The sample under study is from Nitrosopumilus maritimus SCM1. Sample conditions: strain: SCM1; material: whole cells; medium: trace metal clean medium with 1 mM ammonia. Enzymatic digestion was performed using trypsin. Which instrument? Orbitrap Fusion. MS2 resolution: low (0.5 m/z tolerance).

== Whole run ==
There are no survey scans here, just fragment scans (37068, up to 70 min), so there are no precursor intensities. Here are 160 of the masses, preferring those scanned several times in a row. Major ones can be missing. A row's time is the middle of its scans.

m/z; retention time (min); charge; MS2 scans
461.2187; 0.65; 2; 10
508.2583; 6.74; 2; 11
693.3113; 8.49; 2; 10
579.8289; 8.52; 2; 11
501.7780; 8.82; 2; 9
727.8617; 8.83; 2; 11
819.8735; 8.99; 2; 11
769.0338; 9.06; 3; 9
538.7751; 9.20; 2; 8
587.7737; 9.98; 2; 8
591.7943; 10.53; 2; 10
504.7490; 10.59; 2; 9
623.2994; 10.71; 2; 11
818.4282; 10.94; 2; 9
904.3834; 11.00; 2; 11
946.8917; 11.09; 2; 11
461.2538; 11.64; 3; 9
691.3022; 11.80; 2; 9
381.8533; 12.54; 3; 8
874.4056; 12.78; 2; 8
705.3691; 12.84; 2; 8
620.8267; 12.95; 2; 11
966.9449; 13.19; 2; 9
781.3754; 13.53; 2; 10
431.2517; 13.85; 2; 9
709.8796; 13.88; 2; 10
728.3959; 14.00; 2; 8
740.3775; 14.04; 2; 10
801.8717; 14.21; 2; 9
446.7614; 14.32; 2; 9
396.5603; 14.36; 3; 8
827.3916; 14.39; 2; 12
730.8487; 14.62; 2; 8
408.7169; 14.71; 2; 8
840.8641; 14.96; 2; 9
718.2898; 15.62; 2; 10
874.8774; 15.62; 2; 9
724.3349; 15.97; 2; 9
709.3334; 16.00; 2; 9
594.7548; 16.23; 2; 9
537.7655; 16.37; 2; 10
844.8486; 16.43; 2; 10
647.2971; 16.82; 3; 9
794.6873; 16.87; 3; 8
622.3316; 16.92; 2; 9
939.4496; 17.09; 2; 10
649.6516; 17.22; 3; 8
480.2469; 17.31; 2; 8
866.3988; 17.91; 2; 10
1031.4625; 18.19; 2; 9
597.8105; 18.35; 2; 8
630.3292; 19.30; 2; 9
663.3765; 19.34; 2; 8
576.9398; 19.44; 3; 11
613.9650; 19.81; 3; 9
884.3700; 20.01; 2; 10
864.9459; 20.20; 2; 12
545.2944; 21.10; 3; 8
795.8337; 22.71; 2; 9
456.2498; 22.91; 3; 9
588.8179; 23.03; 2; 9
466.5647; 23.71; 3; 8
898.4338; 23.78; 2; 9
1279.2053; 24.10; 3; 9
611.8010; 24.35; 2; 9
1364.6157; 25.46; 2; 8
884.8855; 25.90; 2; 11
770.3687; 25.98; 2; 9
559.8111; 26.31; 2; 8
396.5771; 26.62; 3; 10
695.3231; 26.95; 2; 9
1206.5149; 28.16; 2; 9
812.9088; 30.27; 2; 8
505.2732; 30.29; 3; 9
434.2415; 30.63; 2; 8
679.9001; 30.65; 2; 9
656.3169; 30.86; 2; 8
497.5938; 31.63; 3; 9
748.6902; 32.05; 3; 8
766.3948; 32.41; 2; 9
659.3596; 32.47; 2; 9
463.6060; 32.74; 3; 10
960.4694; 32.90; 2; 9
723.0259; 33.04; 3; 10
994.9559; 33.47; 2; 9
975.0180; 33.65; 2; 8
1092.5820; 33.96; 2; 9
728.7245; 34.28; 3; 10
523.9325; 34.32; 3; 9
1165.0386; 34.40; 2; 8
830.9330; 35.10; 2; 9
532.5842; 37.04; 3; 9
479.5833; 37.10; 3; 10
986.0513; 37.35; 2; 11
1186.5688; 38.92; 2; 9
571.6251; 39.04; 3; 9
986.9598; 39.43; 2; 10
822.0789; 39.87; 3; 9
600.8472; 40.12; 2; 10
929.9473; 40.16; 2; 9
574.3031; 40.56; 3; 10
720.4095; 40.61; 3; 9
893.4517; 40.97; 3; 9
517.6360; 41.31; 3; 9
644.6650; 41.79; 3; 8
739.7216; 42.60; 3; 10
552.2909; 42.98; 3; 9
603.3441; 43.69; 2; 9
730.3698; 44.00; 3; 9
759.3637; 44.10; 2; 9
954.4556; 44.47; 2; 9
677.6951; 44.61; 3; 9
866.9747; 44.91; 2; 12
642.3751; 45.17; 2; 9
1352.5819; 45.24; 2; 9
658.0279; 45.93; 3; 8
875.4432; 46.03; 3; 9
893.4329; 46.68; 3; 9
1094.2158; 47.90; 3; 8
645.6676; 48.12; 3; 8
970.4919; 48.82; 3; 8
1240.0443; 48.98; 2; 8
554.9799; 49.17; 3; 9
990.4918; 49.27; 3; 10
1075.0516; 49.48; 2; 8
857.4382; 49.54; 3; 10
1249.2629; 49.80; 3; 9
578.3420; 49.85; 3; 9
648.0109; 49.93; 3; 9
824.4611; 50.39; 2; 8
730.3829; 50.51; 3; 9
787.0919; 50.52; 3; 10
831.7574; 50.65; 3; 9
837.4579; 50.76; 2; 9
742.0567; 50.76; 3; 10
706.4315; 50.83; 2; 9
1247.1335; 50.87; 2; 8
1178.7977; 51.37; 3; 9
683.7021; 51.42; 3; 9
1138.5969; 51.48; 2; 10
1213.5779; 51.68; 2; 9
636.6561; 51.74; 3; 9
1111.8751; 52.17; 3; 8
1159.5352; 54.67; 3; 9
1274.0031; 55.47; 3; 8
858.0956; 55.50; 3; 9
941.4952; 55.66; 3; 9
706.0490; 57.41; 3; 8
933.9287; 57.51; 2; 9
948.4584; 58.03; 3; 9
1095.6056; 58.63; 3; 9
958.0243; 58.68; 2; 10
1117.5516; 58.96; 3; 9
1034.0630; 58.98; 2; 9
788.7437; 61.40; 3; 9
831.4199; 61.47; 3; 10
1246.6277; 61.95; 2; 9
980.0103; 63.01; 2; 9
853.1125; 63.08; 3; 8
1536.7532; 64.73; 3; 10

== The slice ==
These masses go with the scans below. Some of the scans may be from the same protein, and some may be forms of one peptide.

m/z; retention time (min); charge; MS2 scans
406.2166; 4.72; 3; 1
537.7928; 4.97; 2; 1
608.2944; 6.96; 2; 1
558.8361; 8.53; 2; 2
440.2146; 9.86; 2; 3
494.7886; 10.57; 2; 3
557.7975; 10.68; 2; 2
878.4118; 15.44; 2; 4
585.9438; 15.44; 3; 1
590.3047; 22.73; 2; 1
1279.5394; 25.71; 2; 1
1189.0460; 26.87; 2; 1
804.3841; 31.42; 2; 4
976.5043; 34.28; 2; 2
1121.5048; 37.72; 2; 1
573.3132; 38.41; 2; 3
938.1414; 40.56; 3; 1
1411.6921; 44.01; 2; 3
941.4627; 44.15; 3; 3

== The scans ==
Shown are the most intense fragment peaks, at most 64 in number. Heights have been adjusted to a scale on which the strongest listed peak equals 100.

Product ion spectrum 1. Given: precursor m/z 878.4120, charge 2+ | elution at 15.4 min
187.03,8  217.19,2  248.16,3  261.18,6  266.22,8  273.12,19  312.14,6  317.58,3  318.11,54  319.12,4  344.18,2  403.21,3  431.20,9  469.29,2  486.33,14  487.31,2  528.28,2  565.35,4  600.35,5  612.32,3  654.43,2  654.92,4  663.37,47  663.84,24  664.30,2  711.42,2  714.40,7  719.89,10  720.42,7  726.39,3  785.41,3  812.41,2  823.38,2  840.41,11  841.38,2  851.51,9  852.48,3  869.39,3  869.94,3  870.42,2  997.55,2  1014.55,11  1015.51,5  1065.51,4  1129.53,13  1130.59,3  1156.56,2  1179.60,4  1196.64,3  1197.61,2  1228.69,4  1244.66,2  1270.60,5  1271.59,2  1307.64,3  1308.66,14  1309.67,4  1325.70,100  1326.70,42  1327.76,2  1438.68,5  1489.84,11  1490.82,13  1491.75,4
Candidate: DAMLPVDYHNNPQNK, probability 99%
Annotation: 261.18 [y2], 486.33 [y4], 600.35 [y5], 714.40 [y6], 851.51 [y7], 1014.55 [y8], 1129.53 [y9], 565.35 [y9^2+], 1228.69 [y10], 1325.70 [y11], 663.37 [y11^2+], 1438.68 [y12], 719.89 [y12^2+], 785.41 [y13^2+], 187.03 [b2], 318.11 [b3], 431.20 [b4], 528.28 [b5], 1156.56 [b10], 1270.60 [b11], 469.29 [y4-NH3], 997.55 [y8-NH3], 1307.64 [y11-H2O], 1308.66 [y11-NH3], 403.21 [a4], 487.31 [y4 iso1], 852.48 [y7 iso1], 1015.51 [y8 iso1], 1130.59 [y9 iso1], 1271.59 [b11 iso1], 1309.67 [y11-NH3 iso1], 1326.70 [y11 iso1]

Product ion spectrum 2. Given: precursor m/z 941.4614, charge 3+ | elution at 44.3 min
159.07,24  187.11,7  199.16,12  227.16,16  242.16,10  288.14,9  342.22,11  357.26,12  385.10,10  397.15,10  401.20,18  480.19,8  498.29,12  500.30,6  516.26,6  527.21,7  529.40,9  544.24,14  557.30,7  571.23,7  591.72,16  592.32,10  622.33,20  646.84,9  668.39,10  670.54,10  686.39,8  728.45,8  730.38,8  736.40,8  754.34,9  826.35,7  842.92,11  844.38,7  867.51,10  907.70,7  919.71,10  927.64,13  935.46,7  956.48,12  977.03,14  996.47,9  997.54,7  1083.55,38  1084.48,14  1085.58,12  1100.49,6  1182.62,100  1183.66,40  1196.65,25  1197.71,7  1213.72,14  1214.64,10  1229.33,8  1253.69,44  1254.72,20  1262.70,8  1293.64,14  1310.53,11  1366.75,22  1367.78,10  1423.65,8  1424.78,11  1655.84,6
Candidate: ASELVGISNDNLWLQPEGYNPSGSFK, probability 99%
Annotation: 622.33 [y6], 736.40 [y7], 956.48 [y9], 1182.62 [y11], 591.72 [y11^2+], 1310.53 [y12], 1423.65 [y13], 288.14 [b3], 401.20 [b4], 500.30 [b5], 557.30 [b6], 670.54 [b7], 1100.49 [b11], 1213.72 [b12], 1293.64 [y12-NH3], 1083.55 [b11-NH3], 1196.65 [b12-NH3], 935.46 [parent-H2O^3+], 1084.48 [b11-NH3 iso1], 1183.66 [y11 iso1], 1197.71 [b12-NH3 iso1], 1214.64 [b12 iso1]

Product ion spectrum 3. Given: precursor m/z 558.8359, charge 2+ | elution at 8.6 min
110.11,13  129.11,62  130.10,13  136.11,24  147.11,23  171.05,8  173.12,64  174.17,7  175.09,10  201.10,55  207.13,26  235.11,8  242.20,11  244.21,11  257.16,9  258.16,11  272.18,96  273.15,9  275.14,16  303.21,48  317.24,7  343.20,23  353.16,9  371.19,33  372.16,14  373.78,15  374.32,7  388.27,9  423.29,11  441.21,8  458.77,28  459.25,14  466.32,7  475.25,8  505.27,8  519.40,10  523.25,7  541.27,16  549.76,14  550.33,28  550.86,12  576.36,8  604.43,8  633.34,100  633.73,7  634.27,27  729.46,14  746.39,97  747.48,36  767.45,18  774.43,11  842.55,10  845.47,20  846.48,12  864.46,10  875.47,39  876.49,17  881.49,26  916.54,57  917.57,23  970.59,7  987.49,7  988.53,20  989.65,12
Candidate: KLTSEGIIQK, probability 99%
Annotation: 147.11 [y1], 275.14 [y2], 388.27 [y3], 774.43 [y7], 875.47 [y8], 988.53 [y9], 242.20 [b2], 343.20 [b3], 729.46 [b7], 842.55 [b8], 129.11 [y1-H2O], 257.16 [y2-H2O], 258.16 [y2-NH3], 371.19 [y3-NH3], 541.27 [b5-H2O or y5-NH3], 549.76 [parent-H2O^2+], 876.49 [y8 iso1], 989.65 [y9 iso1]

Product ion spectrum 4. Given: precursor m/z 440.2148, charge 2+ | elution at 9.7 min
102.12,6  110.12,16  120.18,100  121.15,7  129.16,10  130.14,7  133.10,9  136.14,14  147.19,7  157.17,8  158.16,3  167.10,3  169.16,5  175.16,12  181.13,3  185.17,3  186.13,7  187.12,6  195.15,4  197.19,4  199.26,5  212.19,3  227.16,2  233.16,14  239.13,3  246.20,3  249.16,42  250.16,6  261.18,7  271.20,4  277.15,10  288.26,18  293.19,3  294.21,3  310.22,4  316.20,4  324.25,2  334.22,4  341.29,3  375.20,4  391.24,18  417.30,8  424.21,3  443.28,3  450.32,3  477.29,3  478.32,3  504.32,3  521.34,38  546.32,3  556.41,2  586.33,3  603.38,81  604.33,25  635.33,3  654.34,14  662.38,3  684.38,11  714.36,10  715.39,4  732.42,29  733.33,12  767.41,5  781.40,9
Candidate: FEGEELR, probability 99%
Annotation: 175.16 [y1], 288.26 [y2], 417.30 [y3], 546.32 [y4], 603.38 [y5], 732.42 [y6], 277.15 [b2], 334.22 [b3], 157.17 [y1-H2O], 271.20 [y2-NH3], 586.33 [y5-NH3], 714.36 [y6-H2O], 316.20 [b3-H2O], 249.16 [a2], 604.33 [y5 iso1], 733.33 [y6 iso1]

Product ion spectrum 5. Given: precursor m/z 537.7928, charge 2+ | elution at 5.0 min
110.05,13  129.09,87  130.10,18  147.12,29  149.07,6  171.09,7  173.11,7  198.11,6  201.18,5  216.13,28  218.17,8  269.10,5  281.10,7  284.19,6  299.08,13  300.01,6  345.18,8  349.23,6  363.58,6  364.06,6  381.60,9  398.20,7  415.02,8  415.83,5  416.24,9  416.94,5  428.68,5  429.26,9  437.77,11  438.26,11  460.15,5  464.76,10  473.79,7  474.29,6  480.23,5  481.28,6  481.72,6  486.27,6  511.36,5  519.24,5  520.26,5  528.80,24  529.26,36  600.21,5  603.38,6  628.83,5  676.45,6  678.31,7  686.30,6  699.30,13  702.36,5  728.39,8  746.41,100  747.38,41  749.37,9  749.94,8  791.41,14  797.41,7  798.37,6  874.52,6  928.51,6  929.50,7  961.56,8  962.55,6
Candidate: LSKPYHMAK, probability 99%
Annotation: 147.12 [y1], 218.17 [y2], 349.23 [y3], 486.27 [y4], 746.41 [y6], 874.52 [y7], 437.77 [y7^2+], 961.56 [y8], 928.51 [b8], 464.76 [b8^2+], 129.09 [y1-H2O], 173.11 [a2], 528.80 [parent-H2O^2+], 110.05 [immonium H], 747.38 [y6 iso1], 962.55 [y8 iso1]

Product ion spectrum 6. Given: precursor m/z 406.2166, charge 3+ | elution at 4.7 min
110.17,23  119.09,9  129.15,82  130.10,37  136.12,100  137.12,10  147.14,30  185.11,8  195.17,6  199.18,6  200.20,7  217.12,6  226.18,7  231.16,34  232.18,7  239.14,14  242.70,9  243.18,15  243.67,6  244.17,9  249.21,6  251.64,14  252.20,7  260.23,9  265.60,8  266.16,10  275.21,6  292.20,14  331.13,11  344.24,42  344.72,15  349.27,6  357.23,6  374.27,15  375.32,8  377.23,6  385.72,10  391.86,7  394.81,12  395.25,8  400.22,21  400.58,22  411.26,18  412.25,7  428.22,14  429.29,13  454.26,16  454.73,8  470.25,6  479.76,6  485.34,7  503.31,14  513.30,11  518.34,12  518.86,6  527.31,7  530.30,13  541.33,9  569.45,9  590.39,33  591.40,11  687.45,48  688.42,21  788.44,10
Candidate: YKHTPSENLK, probability 99%
Annotation: 147.14 [y1], 260.23 [y2], 374.27 [y3], 503.31 [y4], 252.20 [y4^2+], 590.39 [y5], 687.45 [y6], 344.24 [y6^2+], 788.44 [y7], 394.81 [y7^2+], 292.20 [b2], 530.30 [b4], 265.60 [b4^2+], 239.14 [b6^3+], 129.15 [y1-H2O], 243.18 [y2-NH3], 357.23 [y3-NH3], 485.34 [y4-H2O], 275.21 [b2-NH3], 411.26 [b3-H2O], 513.30 [b4-NH3], 470.25 [b8-H2O^2+], 400.58 [parent-H2O^3+], 110.17 [immonium H], 136.12 [immonium Y], 591.40 [y5 iso1], 688.42 [y6 iso1]

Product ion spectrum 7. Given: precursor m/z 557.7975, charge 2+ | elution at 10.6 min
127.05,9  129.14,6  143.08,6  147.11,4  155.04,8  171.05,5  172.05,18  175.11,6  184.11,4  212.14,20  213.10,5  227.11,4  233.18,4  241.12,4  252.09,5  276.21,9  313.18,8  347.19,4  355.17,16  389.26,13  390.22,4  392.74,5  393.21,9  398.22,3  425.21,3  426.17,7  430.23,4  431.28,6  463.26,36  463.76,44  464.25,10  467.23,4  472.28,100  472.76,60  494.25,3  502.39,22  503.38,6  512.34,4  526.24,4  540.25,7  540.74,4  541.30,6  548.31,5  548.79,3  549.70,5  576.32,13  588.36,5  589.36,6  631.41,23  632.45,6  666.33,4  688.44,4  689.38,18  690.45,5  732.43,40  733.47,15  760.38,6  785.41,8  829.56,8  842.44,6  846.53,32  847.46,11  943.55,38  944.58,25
Candidate: GNPNTELITR, probability 99%
Annotation: 175.11 [y1], 276.21 [y2], 389.26 [y3], 502.39 [y4], 631.41 [y5], 732.43 [y6], 846.53 [y7], 943.55 [y8], 472.28 [y8^2+], 172.05 [b2], 829.56 [y7-NH3], 463.26 [y8-H2O^2+], 155.04 [b2-NH3], 252.09 [b3-NH3], 467.23 [b5-NH3], 241.12 [a3], 355.17 [a4], 548.79 [parent-H2O^2+], 390.22 [y3 iso1], 503.38 [y4 iso1], 632.45 [y5 iso1], 733.47 [y6 iso1], 847.46 [y7 iso1], 944.58 [y8 iso1]

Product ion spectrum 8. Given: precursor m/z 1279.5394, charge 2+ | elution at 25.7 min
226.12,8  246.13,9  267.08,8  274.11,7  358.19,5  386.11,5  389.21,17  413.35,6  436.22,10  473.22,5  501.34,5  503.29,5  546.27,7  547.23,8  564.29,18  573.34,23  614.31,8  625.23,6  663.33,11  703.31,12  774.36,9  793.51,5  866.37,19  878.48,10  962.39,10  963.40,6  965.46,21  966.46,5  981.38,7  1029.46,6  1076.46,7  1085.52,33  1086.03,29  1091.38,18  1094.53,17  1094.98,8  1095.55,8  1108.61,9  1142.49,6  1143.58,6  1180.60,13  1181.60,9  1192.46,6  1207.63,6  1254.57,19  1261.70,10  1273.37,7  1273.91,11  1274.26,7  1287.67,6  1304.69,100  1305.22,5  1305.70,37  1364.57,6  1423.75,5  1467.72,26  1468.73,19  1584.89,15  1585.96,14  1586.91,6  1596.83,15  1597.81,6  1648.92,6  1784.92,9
Candidate: C[Carbamidomethyl]IDPQC[Carbamidomethyl]GMEYPIESTNVQC[Carbamidomethyl]EK, probability 99%
Annotation: 436.22 [y3], 564.29 [y4], 663.33 [y5], 878.48 [y7], 965.46 [y8], 1094.53 [y9], 1207.63 [y10], 1304.69 [y11], 1467.72 [y12], 1596.83 [y13], 1784.92 [y15], 1085.52 [y18^2+], 274.11 [b2], 389.21 [b3], 614.31 [b5], 774.36 [b6], 962.39 [b8], 1091.38 [b9], 1254.57 [b10], 546.27 [y4-H2O], 547.23 [y4-NH3], 1287.67 [y11-NH3], 246.13 [a2], 963.40 [b8 iso1], 966.46 [y8 iso1], 1468.73 [y12 iso1], 1597.81 [y13 iso1]

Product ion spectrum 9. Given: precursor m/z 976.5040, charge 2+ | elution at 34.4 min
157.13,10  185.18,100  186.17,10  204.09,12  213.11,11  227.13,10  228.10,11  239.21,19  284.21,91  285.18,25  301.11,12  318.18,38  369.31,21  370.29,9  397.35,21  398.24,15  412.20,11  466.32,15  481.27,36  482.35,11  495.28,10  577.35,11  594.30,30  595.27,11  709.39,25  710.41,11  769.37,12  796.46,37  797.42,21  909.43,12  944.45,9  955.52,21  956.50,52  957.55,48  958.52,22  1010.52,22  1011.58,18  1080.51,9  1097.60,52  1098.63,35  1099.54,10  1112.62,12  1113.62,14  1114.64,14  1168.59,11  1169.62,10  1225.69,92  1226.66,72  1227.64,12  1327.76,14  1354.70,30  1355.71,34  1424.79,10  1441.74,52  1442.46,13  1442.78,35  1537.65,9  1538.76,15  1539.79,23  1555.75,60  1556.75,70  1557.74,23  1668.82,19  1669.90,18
Candidate: IAVINSEGASTLSDLYNGK, probability 99%
Annotation: 204.09 [y2], 318.18 [y3], 481.27 [y4], 594.30 [y5], 796.46 [y7], 909.43 [y8], 1010.52 [y9], 1097.60 [y10], 1168.59 [y11], 1225.69 [y12], 1354.70 [y13], 1441.74 [y14], 1555.75 [y15], 1668.82 [y16], 185.18 [b2], 284.21 [b3], 397.35 [b4], 301.11 [y3-NH3], 577.35 [y5-NH3], 1080.51 [y10-NH3], 1424.79 [y14-NH3], 1537.65 [y15-H2O], 1538.76 [y15-NH3], 769.37 [y15-H2O^2+], 157.13 [a2], 369.31 [a4], 709.39 [y6 or b7-H2O], 482.35 [y4 iso1], 595.27 [y5 iso1], 797.42 [y7 iso1], 1011.58 [y9 iso1], 1098.63 [y10 iso1], 1169.62 [y11 iso1], 1226.66 [y12 iso1], 1556.75 [y15 iso1], 1669.90 [y16 iso1]

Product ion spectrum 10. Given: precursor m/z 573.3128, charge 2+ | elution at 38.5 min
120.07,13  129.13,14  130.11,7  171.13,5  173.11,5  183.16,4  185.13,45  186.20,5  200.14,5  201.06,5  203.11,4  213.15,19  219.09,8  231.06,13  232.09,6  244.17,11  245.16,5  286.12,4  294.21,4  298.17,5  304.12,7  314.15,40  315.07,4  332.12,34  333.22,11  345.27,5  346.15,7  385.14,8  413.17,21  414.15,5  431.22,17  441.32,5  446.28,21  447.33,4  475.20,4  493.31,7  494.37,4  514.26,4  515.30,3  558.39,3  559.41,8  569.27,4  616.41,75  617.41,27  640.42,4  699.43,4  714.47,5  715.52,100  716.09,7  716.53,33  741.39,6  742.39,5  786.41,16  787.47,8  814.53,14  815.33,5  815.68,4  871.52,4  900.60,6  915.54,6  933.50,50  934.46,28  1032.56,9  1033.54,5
Candidate: DDTVVGILTGR, probability 99%
Annotation: 333.22 [y3], 446.28 [y4], 559.41 [y5], 616.41 [y6], 715.52 [y7], 814.53 [y8], 915.54 [y9], 231.06 [b2], 332.12 [b3], 431.22 [b4], 213.15 [b2-H2O], 314.15 [b3-H2O], 413.17 [b4-H2O], 569.27 [b6-H2O], 203.11 [a2], 304.12 [a3], 447.33 [y4 iso1], 617.41 [y6 iso1], 815.33 [y8 iso1]

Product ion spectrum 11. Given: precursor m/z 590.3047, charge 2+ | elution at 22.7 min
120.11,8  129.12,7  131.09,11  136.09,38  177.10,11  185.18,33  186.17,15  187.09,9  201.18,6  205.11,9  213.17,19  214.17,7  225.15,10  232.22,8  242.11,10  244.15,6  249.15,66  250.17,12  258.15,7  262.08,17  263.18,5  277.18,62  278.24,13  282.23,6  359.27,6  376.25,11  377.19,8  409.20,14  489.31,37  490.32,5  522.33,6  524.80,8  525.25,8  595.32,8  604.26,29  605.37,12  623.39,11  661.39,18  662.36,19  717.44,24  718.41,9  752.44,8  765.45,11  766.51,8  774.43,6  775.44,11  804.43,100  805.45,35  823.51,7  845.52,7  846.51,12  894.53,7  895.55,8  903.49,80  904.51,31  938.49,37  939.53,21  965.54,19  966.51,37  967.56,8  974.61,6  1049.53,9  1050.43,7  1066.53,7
Candidate: YLVSLDGAEGR, probability 99%
Annotation: 232.22 [y2], 489.31 [y5], 604.26 [y6], 717.44 [y7], 804.43 [y8], 903.49 [y9], 277.18 [b2], 376.25 [b3], 249.15 [a2], 490.32 [y5 iso1], 605.37 [y6 iso1], 718.41 [y7 iso1], 805.45 [y8 iso1], 904.51 [y9 iso1]

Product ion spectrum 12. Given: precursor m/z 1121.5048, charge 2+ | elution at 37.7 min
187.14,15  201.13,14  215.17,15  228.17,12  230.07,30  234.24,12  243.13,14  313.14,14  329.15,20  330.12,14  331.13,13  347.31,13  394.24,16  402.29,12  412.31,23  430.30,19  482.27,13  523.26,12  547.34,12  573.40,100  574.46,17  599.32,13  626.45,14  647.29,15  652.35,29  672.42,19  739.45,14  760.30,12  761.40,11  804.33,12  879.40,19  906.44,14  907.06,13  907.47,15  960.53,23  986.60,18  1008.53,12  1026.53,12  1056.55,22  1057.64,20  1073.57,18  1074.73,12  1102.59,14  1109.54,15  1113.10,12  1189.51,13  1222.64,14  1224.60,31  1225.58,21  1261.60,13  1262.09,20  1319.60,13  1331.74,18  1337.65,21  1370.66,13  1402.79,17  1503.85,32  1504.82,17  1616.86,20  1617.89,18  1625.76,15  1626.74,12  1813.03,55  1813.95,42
Candidate: ELLNFC[Carbamidomethyl]QIDTENIEEC[Carbamidomethyl]SK, probability 99%
Annotation: 234.24 [y2], 394.24 [y3], 523.26 [y4], 652.35 [y5], 879.40 [y7], 1008.53 [y8], 1109.54 [y9], 1224.60 [y10], 1337.65 [y11], 1625.76 [y13], 243.13 [b2], 1319.60 [y11-H2O], 599.32 [b5-H2O], 760.30 [b6-NH3], 215.17 [a2], 1225.58 [y10 iso1], 1626.74 [y13 iso1]

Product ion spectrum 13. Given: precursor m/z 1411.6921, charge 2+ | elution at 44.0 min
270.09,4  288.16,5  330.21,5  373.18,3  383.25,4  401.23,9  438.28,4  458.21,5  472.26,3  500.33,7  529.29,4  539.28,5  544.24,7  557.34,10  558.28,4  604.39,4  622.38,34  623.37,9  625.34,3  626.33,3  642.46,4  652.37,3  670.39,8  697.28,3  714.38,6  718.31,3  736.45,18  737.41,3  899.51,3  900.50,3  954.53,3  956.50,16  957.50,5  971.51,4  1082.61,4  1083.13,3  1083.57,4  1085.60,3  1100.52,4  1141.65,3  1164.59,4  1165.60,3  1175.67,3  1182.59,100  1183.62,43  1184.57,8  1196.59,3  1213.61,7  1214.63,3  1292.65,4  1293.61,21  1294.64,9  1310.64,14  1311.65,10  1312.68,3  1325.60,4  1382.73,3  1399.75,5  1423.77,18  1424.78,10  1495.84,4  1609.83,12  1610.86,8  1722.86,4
The same neutral mass as scan 2, at another charge and at about the same time. The peaks in common include scan 2's b11, b12, y6, y7, y9, y11, y12 and y13.
Candidate: ASELVGISNDNLWLQPEGYNPSGSFK, probability 99%
Annotation: 438.28 [y4], 622.38 [y6], 736.45 [y7], 899.51 [y8], 956.50 [y9], 1085.60 [y10], 1182.59 [y11], 1310.64 [y12], 1423.77 [y13], 1609.83 [y14], 1722.86 [y15], 288.16 [b3], 401.23 [b4], 500.33 [b5], 557.34 [b6], 670.39 [b7], 1100.52 [b11], 1213.61 [b12], 1399.75 [b13], 604.39 [y6-H2O], 718.31 [y7-H2O], 1164.59 [y11-H2O], 1292.65 [y12-H2O], 1293.61 [y12-NH3], 270.09 [b3-H2O], 383.25 [b4-H2O], 539.28 [b6-H2O], 652.37 [b7-H2O], 1082.61 [b11-H2O], 1083.57 [b11-NH3], 1196.59 [b12-NH3], 1382.73 [b13-NH3], 1495.84 [b14-NH3], 373.18 [a4], 472.26 [a5], 529.29 [a6], 642.46 [a7], 558.28 [b6 iso1], 623.37 [y6 iso1], 737.41 [y7 iso1], 957.50 [y9 iso1], 1183.62 [y11 iso1], 1214.63 [b12 iso1], 1294.64 [y12-NH3 iso1], 1311.65 [y12 iso1], 1424.78 [y13 iso1], 1610.86 [y14 iso1]

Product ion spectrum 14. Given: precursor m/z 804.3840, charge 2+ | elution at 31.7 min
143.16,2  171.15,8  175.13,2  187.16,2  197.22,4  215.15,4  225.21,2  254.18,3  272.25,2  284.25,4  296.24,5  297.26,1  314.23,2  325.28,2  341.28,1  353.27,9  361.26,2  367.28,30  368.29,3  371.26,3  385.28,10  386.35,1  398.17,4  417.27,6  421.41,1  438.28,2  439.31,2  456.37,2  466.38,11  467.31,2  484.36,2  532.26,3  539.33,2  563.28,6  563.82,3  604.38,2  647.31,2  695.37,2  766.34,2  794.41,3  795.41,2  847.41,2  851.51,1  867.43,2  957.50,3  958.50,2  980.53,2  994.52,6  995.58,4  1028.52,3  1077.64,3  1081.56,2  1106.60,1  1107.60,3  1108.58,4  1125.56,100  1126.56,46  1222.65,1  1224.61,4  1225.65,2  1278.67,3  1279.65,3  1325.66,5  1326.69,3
Candidate: NSQGNIFNESGVWR, probability 90%
Annotation: 175.13 [y1], 994.52 [y8], 1107.60 [y9], 1278.67 [y11], 995.58 [y8 iso1]

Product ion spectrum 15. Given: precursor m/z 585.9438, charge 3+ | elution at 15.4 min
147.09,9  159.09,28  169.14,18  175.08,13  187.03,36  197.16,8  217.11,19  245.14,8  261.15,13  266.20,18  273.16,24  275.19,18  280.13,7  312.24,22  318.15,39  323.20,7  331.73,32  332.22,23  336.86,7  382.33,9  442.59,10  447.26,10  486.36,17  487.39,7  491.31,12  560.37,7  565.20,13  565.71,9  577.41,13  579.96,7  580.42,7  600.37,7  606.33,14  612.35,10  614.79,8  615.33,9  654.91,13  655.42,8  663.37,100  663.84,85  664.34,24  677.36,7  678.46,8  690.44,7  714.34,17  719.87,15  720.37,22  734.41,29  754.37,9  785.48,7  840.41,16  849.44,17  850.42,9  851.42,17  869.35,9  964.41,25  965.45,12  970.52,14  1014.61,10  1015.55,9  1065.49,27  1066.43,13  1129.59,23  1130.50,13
The same neutral mass as scan 1, at another charge and at about the same time. Shared peaks include that scan's y6, y7, y8, y9, y9^2+, y11^2+, y12^2+ and y13^2+.
Candidate: DAMLPVDYHNNPQNK, probability 99%
Annotation: 147.09 [y1], 261.15 [y2], 486.36 [y4], 600.37 [y5], 714.34 [y6], 851.42 [y7], 1014.61 [y8], 1129.59 [y9], 565.20 [y9^2+], 614.79 [y10^2+], 663.37 [y11^2+], 442.59 [y11^3+], 719.87 [y12^2+], 785.48 [y13^2+], 187.03 [b2], 318.15 [b3], 169.14 [b2-H2O], 159.09 [a2], 579.96 [parent-H2O^3+], 487.39 [y4 iso1], 1130.50 [y9 iso1]

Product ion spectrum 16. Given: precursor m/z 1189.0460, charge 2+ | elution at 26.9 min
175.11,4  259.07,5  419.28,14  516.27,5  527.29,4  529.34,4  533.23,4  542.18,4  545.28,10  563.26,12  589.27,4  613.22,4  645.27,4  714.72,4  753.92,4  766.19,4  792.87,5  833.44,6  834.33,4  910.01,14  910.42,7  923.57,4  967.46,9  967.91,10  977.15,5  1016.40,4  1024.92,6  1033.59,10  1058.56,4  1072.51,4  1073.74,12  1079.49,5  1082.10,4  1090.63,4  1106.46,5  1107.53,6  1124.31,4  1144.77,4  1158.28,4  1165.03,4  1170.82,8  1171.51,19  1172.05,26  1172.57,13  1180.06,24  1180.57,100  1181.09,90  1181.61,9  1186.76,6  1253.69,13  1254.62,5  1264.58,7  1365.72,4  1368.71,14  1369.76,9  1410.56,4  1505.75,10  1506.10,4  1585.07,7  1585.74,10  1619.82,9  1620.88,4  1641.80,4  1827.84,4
Candidate: QSLDDAQNHDGYTVNSVNPFR, probability 99%
Annotation: 175.11 [y1], 419.28 [y3], 533.23 [y4], 833.44 [y7], 1033.59 [y9], 1253.69 [y11], 1368.71 [y12], 1505.75 [y13], 1619.82 [y14], 910.01 [y16^2+], 967.91 [y17^2+], 1024.92 [y18^2+], 516.27 [y4-NH3], 1072.51 [y19-H2O^2+], 542.18 [b5-NH3], 613.22 [b6-NH3], 1106.46 [b10-H2O], 1107.53 [b10-NH3], 1641.80 [b15-NH3], 1827.84 [b17-NH3], 1180.06 [parent-H2O^2+], 1254.62 [y11 iso1], 1369.76 [y12 iso1], 1620.88 [y14 iso1]

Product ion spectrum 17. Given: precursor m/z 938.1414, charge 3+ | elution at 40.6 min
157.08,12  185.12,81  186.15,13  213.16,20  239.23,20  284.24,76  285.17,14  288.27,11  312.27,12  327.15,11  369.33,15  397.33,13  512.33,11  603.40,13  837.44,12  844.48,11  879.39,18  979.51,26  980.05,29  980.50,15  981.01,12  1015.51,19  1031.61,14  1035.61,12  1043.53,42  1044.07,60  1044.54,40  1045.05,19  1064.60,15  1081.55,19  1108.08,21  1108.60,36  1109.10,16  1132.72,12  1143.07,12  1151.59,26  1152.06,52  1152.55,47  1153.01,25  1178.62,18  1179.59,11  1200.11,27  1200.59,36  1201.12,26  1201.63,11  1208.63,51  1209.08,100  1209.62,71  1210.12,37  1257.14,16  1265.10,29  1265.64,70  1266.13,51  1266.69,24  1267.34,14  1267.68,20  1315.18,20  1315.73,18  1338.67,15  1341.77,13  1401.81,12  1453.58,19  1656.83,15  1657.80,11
Compared with scan 9, the neutral mass is about 860.41 Da heavier. Shared peaks include scan 9's b2, b3 and b4. Moved by the same mass: scan 9's y2 to 1064.60 (y9 here), y3 to 1178.62 (y10 here), y4 to 1341.77 (y11 here), y7 to 1656.83 (y14 here).
Candidate: IAVINSEGASTLSDLYNGKFEGEELR, probability 99%
Annotation: 288.27 [y2], 603.40 [y5], 879.39 [y7], 1064.60 [y9], 1178.62 [y10], 1341.77 [y11], 1656.83 [y14], 979.51 [y17^2+], 1108.08 [y20^2+], 1151.59 [y21^2+], 1208.63 [y22^2+], 1265.10 [y23^2+], 185.12 [b2], 284.24 [b3], 397.33 [b4], 837.44 [b9-H2O], 369.33 [a4], 157.08 [a2 or y1-H2O], 1043.53 [b11 or y19^2+], 1179.59 [y10 iso1], 1657.80 [y14 iso1]

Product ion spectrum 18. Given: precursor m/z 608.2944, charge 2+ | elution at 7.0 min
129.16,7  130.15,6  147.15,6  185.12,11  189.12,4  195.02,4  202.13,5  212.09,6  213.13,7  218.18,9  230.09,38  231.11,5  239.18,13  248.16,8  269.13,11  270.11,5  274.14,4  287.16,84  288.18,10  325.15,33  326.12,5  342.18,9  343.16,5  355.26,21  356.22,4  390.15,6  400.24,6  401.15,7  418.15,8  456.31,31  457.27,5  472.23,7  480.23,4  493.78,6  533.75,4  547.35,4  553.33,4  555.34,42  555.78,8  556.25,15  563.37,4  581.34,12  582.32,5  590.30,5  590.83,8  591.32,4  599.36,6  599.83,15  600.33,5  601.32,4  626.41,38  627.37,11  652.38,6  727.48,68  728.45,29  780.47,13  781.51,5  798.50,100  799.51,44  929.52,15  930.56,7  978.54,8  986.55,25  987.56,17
Candidate: DNGMATAVTHAK, probability 99%
Annotation: 147.15 [y1], 218.18 [y2], 355.26 [y3], 456.31 [y4], 555.34 [y5], 626.41 [y6], 727.48 [y7], 798.50 [y8], 929.52 [y9], 986.55 [y10], 493.78 [y10^2+], 230.09 [b2], 287.16 [b3], 418.15 [b4], 590.30 [b6], 129.16 [y1-H2O], 780.47 [y8-H2O], 212.09 [b2-H2O], 213.13 [b2-NH3], 269.13 [b3-H2O], 400.24 [b4-H2O], 401.15 [b4-NH3], 472.23 [b5-NH3], 202.13 [a2], 390.15 [a4], 599.36 [parent-H2O^2+], 356.22 [y3 iso1], 457.27 [y4 iso1], 627.37 [y6 iso1], 728.45 [y7 iso1], 799.51 [y8 iso1], 930.56 [y9 iso1], 987.56 [y10 iso1]

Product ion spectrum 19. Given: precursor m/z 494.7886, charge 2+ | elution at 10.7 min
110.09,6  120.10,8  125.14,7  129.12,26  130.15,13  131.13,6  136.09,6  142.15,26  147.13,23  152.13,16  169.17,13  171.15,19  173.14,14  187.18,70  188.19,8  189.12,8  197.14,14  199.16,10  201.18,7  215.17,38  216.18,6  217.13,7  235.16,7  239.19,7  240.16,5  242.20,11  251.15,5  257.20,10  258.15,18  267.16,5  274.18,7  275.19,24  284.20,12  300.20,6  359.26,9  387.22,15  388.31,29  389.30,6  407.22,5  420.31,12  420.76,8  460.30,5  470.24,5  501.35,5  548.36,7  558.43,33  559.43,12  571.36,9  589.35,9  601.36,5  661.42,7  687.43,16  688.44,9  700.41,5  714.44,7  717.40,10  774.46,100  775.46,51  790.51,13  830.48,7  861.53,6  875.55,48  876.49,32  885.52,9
Against scan 3, this peptide measures about 128.09 Da lighter. Shared peaks include that scan's y1, y2, y3, y7 and y8. Moved by the same mass: that scan's b3 to 215.17 (b2 here), b7 to 601.36 (b6 here), b8 to 714.44 (b7 here).
Candidate: LTSEGIIQK, probability 99%
Annotation: 147.13 [y1], 275.19 [y2], 388.31 [y3], 501.35 [y4], 558.43 [y5], 687.43 [y6], 774.46 [y7], 875.55 [y8], 215.17 [b2], 601.36 [b6], 714.44 [b7], 129.12 [y1-H2O], 257.20 [y2-H2O], 258.15 [y2-NH3], 197.14 [b2-H2O], 284.20 [b3-H2O], 470.24 [b5-H2O], 187.18 [a2], 274.18 [a3], 460.30 [a5], 389.30 [y3 iso1], 559.43 [y5 iso1], 688.44 [y6 iso1], 775.46 [y7 iso1], 876.49 [y8 iso1]

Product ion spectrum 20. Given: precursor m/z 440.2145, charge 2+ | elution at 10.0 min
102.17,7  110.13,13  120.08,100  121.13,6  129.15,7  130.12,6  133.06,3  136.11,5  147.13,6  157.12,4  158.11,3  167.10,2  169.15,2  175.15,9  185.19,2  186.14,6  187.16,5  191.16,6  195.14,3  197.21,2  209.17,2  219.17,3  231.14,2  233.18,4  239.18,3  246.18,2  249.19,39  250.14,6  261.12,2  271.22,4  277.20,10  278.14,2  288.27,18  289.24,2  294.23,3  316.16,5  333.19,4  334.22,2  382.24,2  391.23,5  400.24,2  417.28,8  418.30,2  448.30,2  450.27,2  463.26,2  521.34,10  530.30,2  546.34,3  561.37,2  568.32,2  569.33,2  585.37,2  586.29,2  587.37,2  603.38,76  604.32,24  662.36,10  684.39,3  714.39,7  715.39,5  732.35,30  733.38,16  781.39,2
Same precursor as scan 4 and at about the same time. The peaks in common include scan 4's b2, b3, y1, y2, y3, y4, y5 and y6.
Candidate: FEGEELR, probability 99%
Annotation: 175.15 [y1], 288.27 [y2], 417.28 [y3], 546.34 [y4], 603.38 [y5], 732.35 [y6], 277.20 [b2], 334.22 [b3], 463.26 [b4], 157.12 [y1-H2O], 271.22 [y2-NH3], 400.24 [y3-NH3], 585.37 [y5-H2O], 586.29 [y5-NH3], 714.39 [y6-H2O], 316.16 [b3-H2O], 249.19 [a2], 418.30 [y3 iso1], 604.32 [y5 iso1], 733.38 [y6 iso1]

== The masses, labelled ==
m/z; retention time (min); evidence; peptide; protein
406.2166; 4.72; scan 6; YKHTPSENLK; Threonine synthase (A9A5L8)
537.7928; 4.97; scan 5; LSKPYHMAK; Threonine synthase (A9A5L8)
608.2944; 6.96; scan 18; DNGMATAVTHAK; Threonine synthase (A9A5L8)
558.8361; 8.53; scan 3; KLTSEGIIQK; Threonine synthase (A9A5L8)
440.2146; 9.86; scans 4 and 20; FEGEELR; Threonine synthase (A9A5L8)
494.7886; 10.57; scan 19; LTSEGIIQK; Threonine synthase (A9A5L8)
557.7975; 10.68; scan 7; GNPNTELITR; Threonine synthase (A9A5L8)
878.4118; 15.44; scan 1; DAMLPVDYHNNPQNK; Threonine synthase (A9A5L8)
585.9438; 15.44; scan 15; DAMLPVDYHNNPQNK; Threonine synthase (A9A5L8)
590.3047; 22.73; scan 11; YLVSLDGAEGR; Threonine synthase (A9A5L8)
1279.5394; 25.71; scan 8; C[Carbamidomethyl]IDPQC[Carbamidomethyl]GMEYPIESTNVQC[Carbamidomethyl]EK; Threonine synthase (A9A5L8)
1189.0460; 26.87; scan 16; QSLDDAQNHDGYTVNSVNPFR; Threonine synthase (A9A5L8)
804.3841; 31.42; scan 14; NSQGNIFNESGVWR; Threonine synthase (A9A5L8)
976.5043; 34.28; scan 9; IAVINSEGASTLSDLYNGK; Threonine synthase (A9A5L8)
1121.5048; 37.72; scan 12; ELLNFC[Carbamidomethyl]QIDTENIEEC[Carbamidomethyl]SK; Threonine synthase (A9A5L8)
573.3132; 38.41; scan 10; DDTVVGILTGR; Threonine synthase (A9A5L8)
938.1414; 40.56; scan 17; IAVINSEGASTLSDLYNGKFEGEELR; Threonine synthase (A9A5L8)
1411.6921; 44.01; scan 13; ASELVGISNDNLWLQPEGYNPSGSFK; Threonine synthase (A9A5L8)
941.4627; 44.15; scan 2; ASELVGISNDNLWLQPEGYNPSGSFK; Threonine synthase (A9A5L8)

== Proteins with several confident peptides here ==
- Scans 1, 2, 3, 4, 5, 6, 7, 8, 9, 10, 11, 12, 13, 14, 15, 16, 17, 18, 19 and 20: 17 peptides of Threonine synthase (Nmar_0833, A9A5L8). These scans cover residues 9-29, 37-46, 54-67, 70-145, 212-232, 287-312, 316-325, 401-421 and 424-438 of its 445 residues.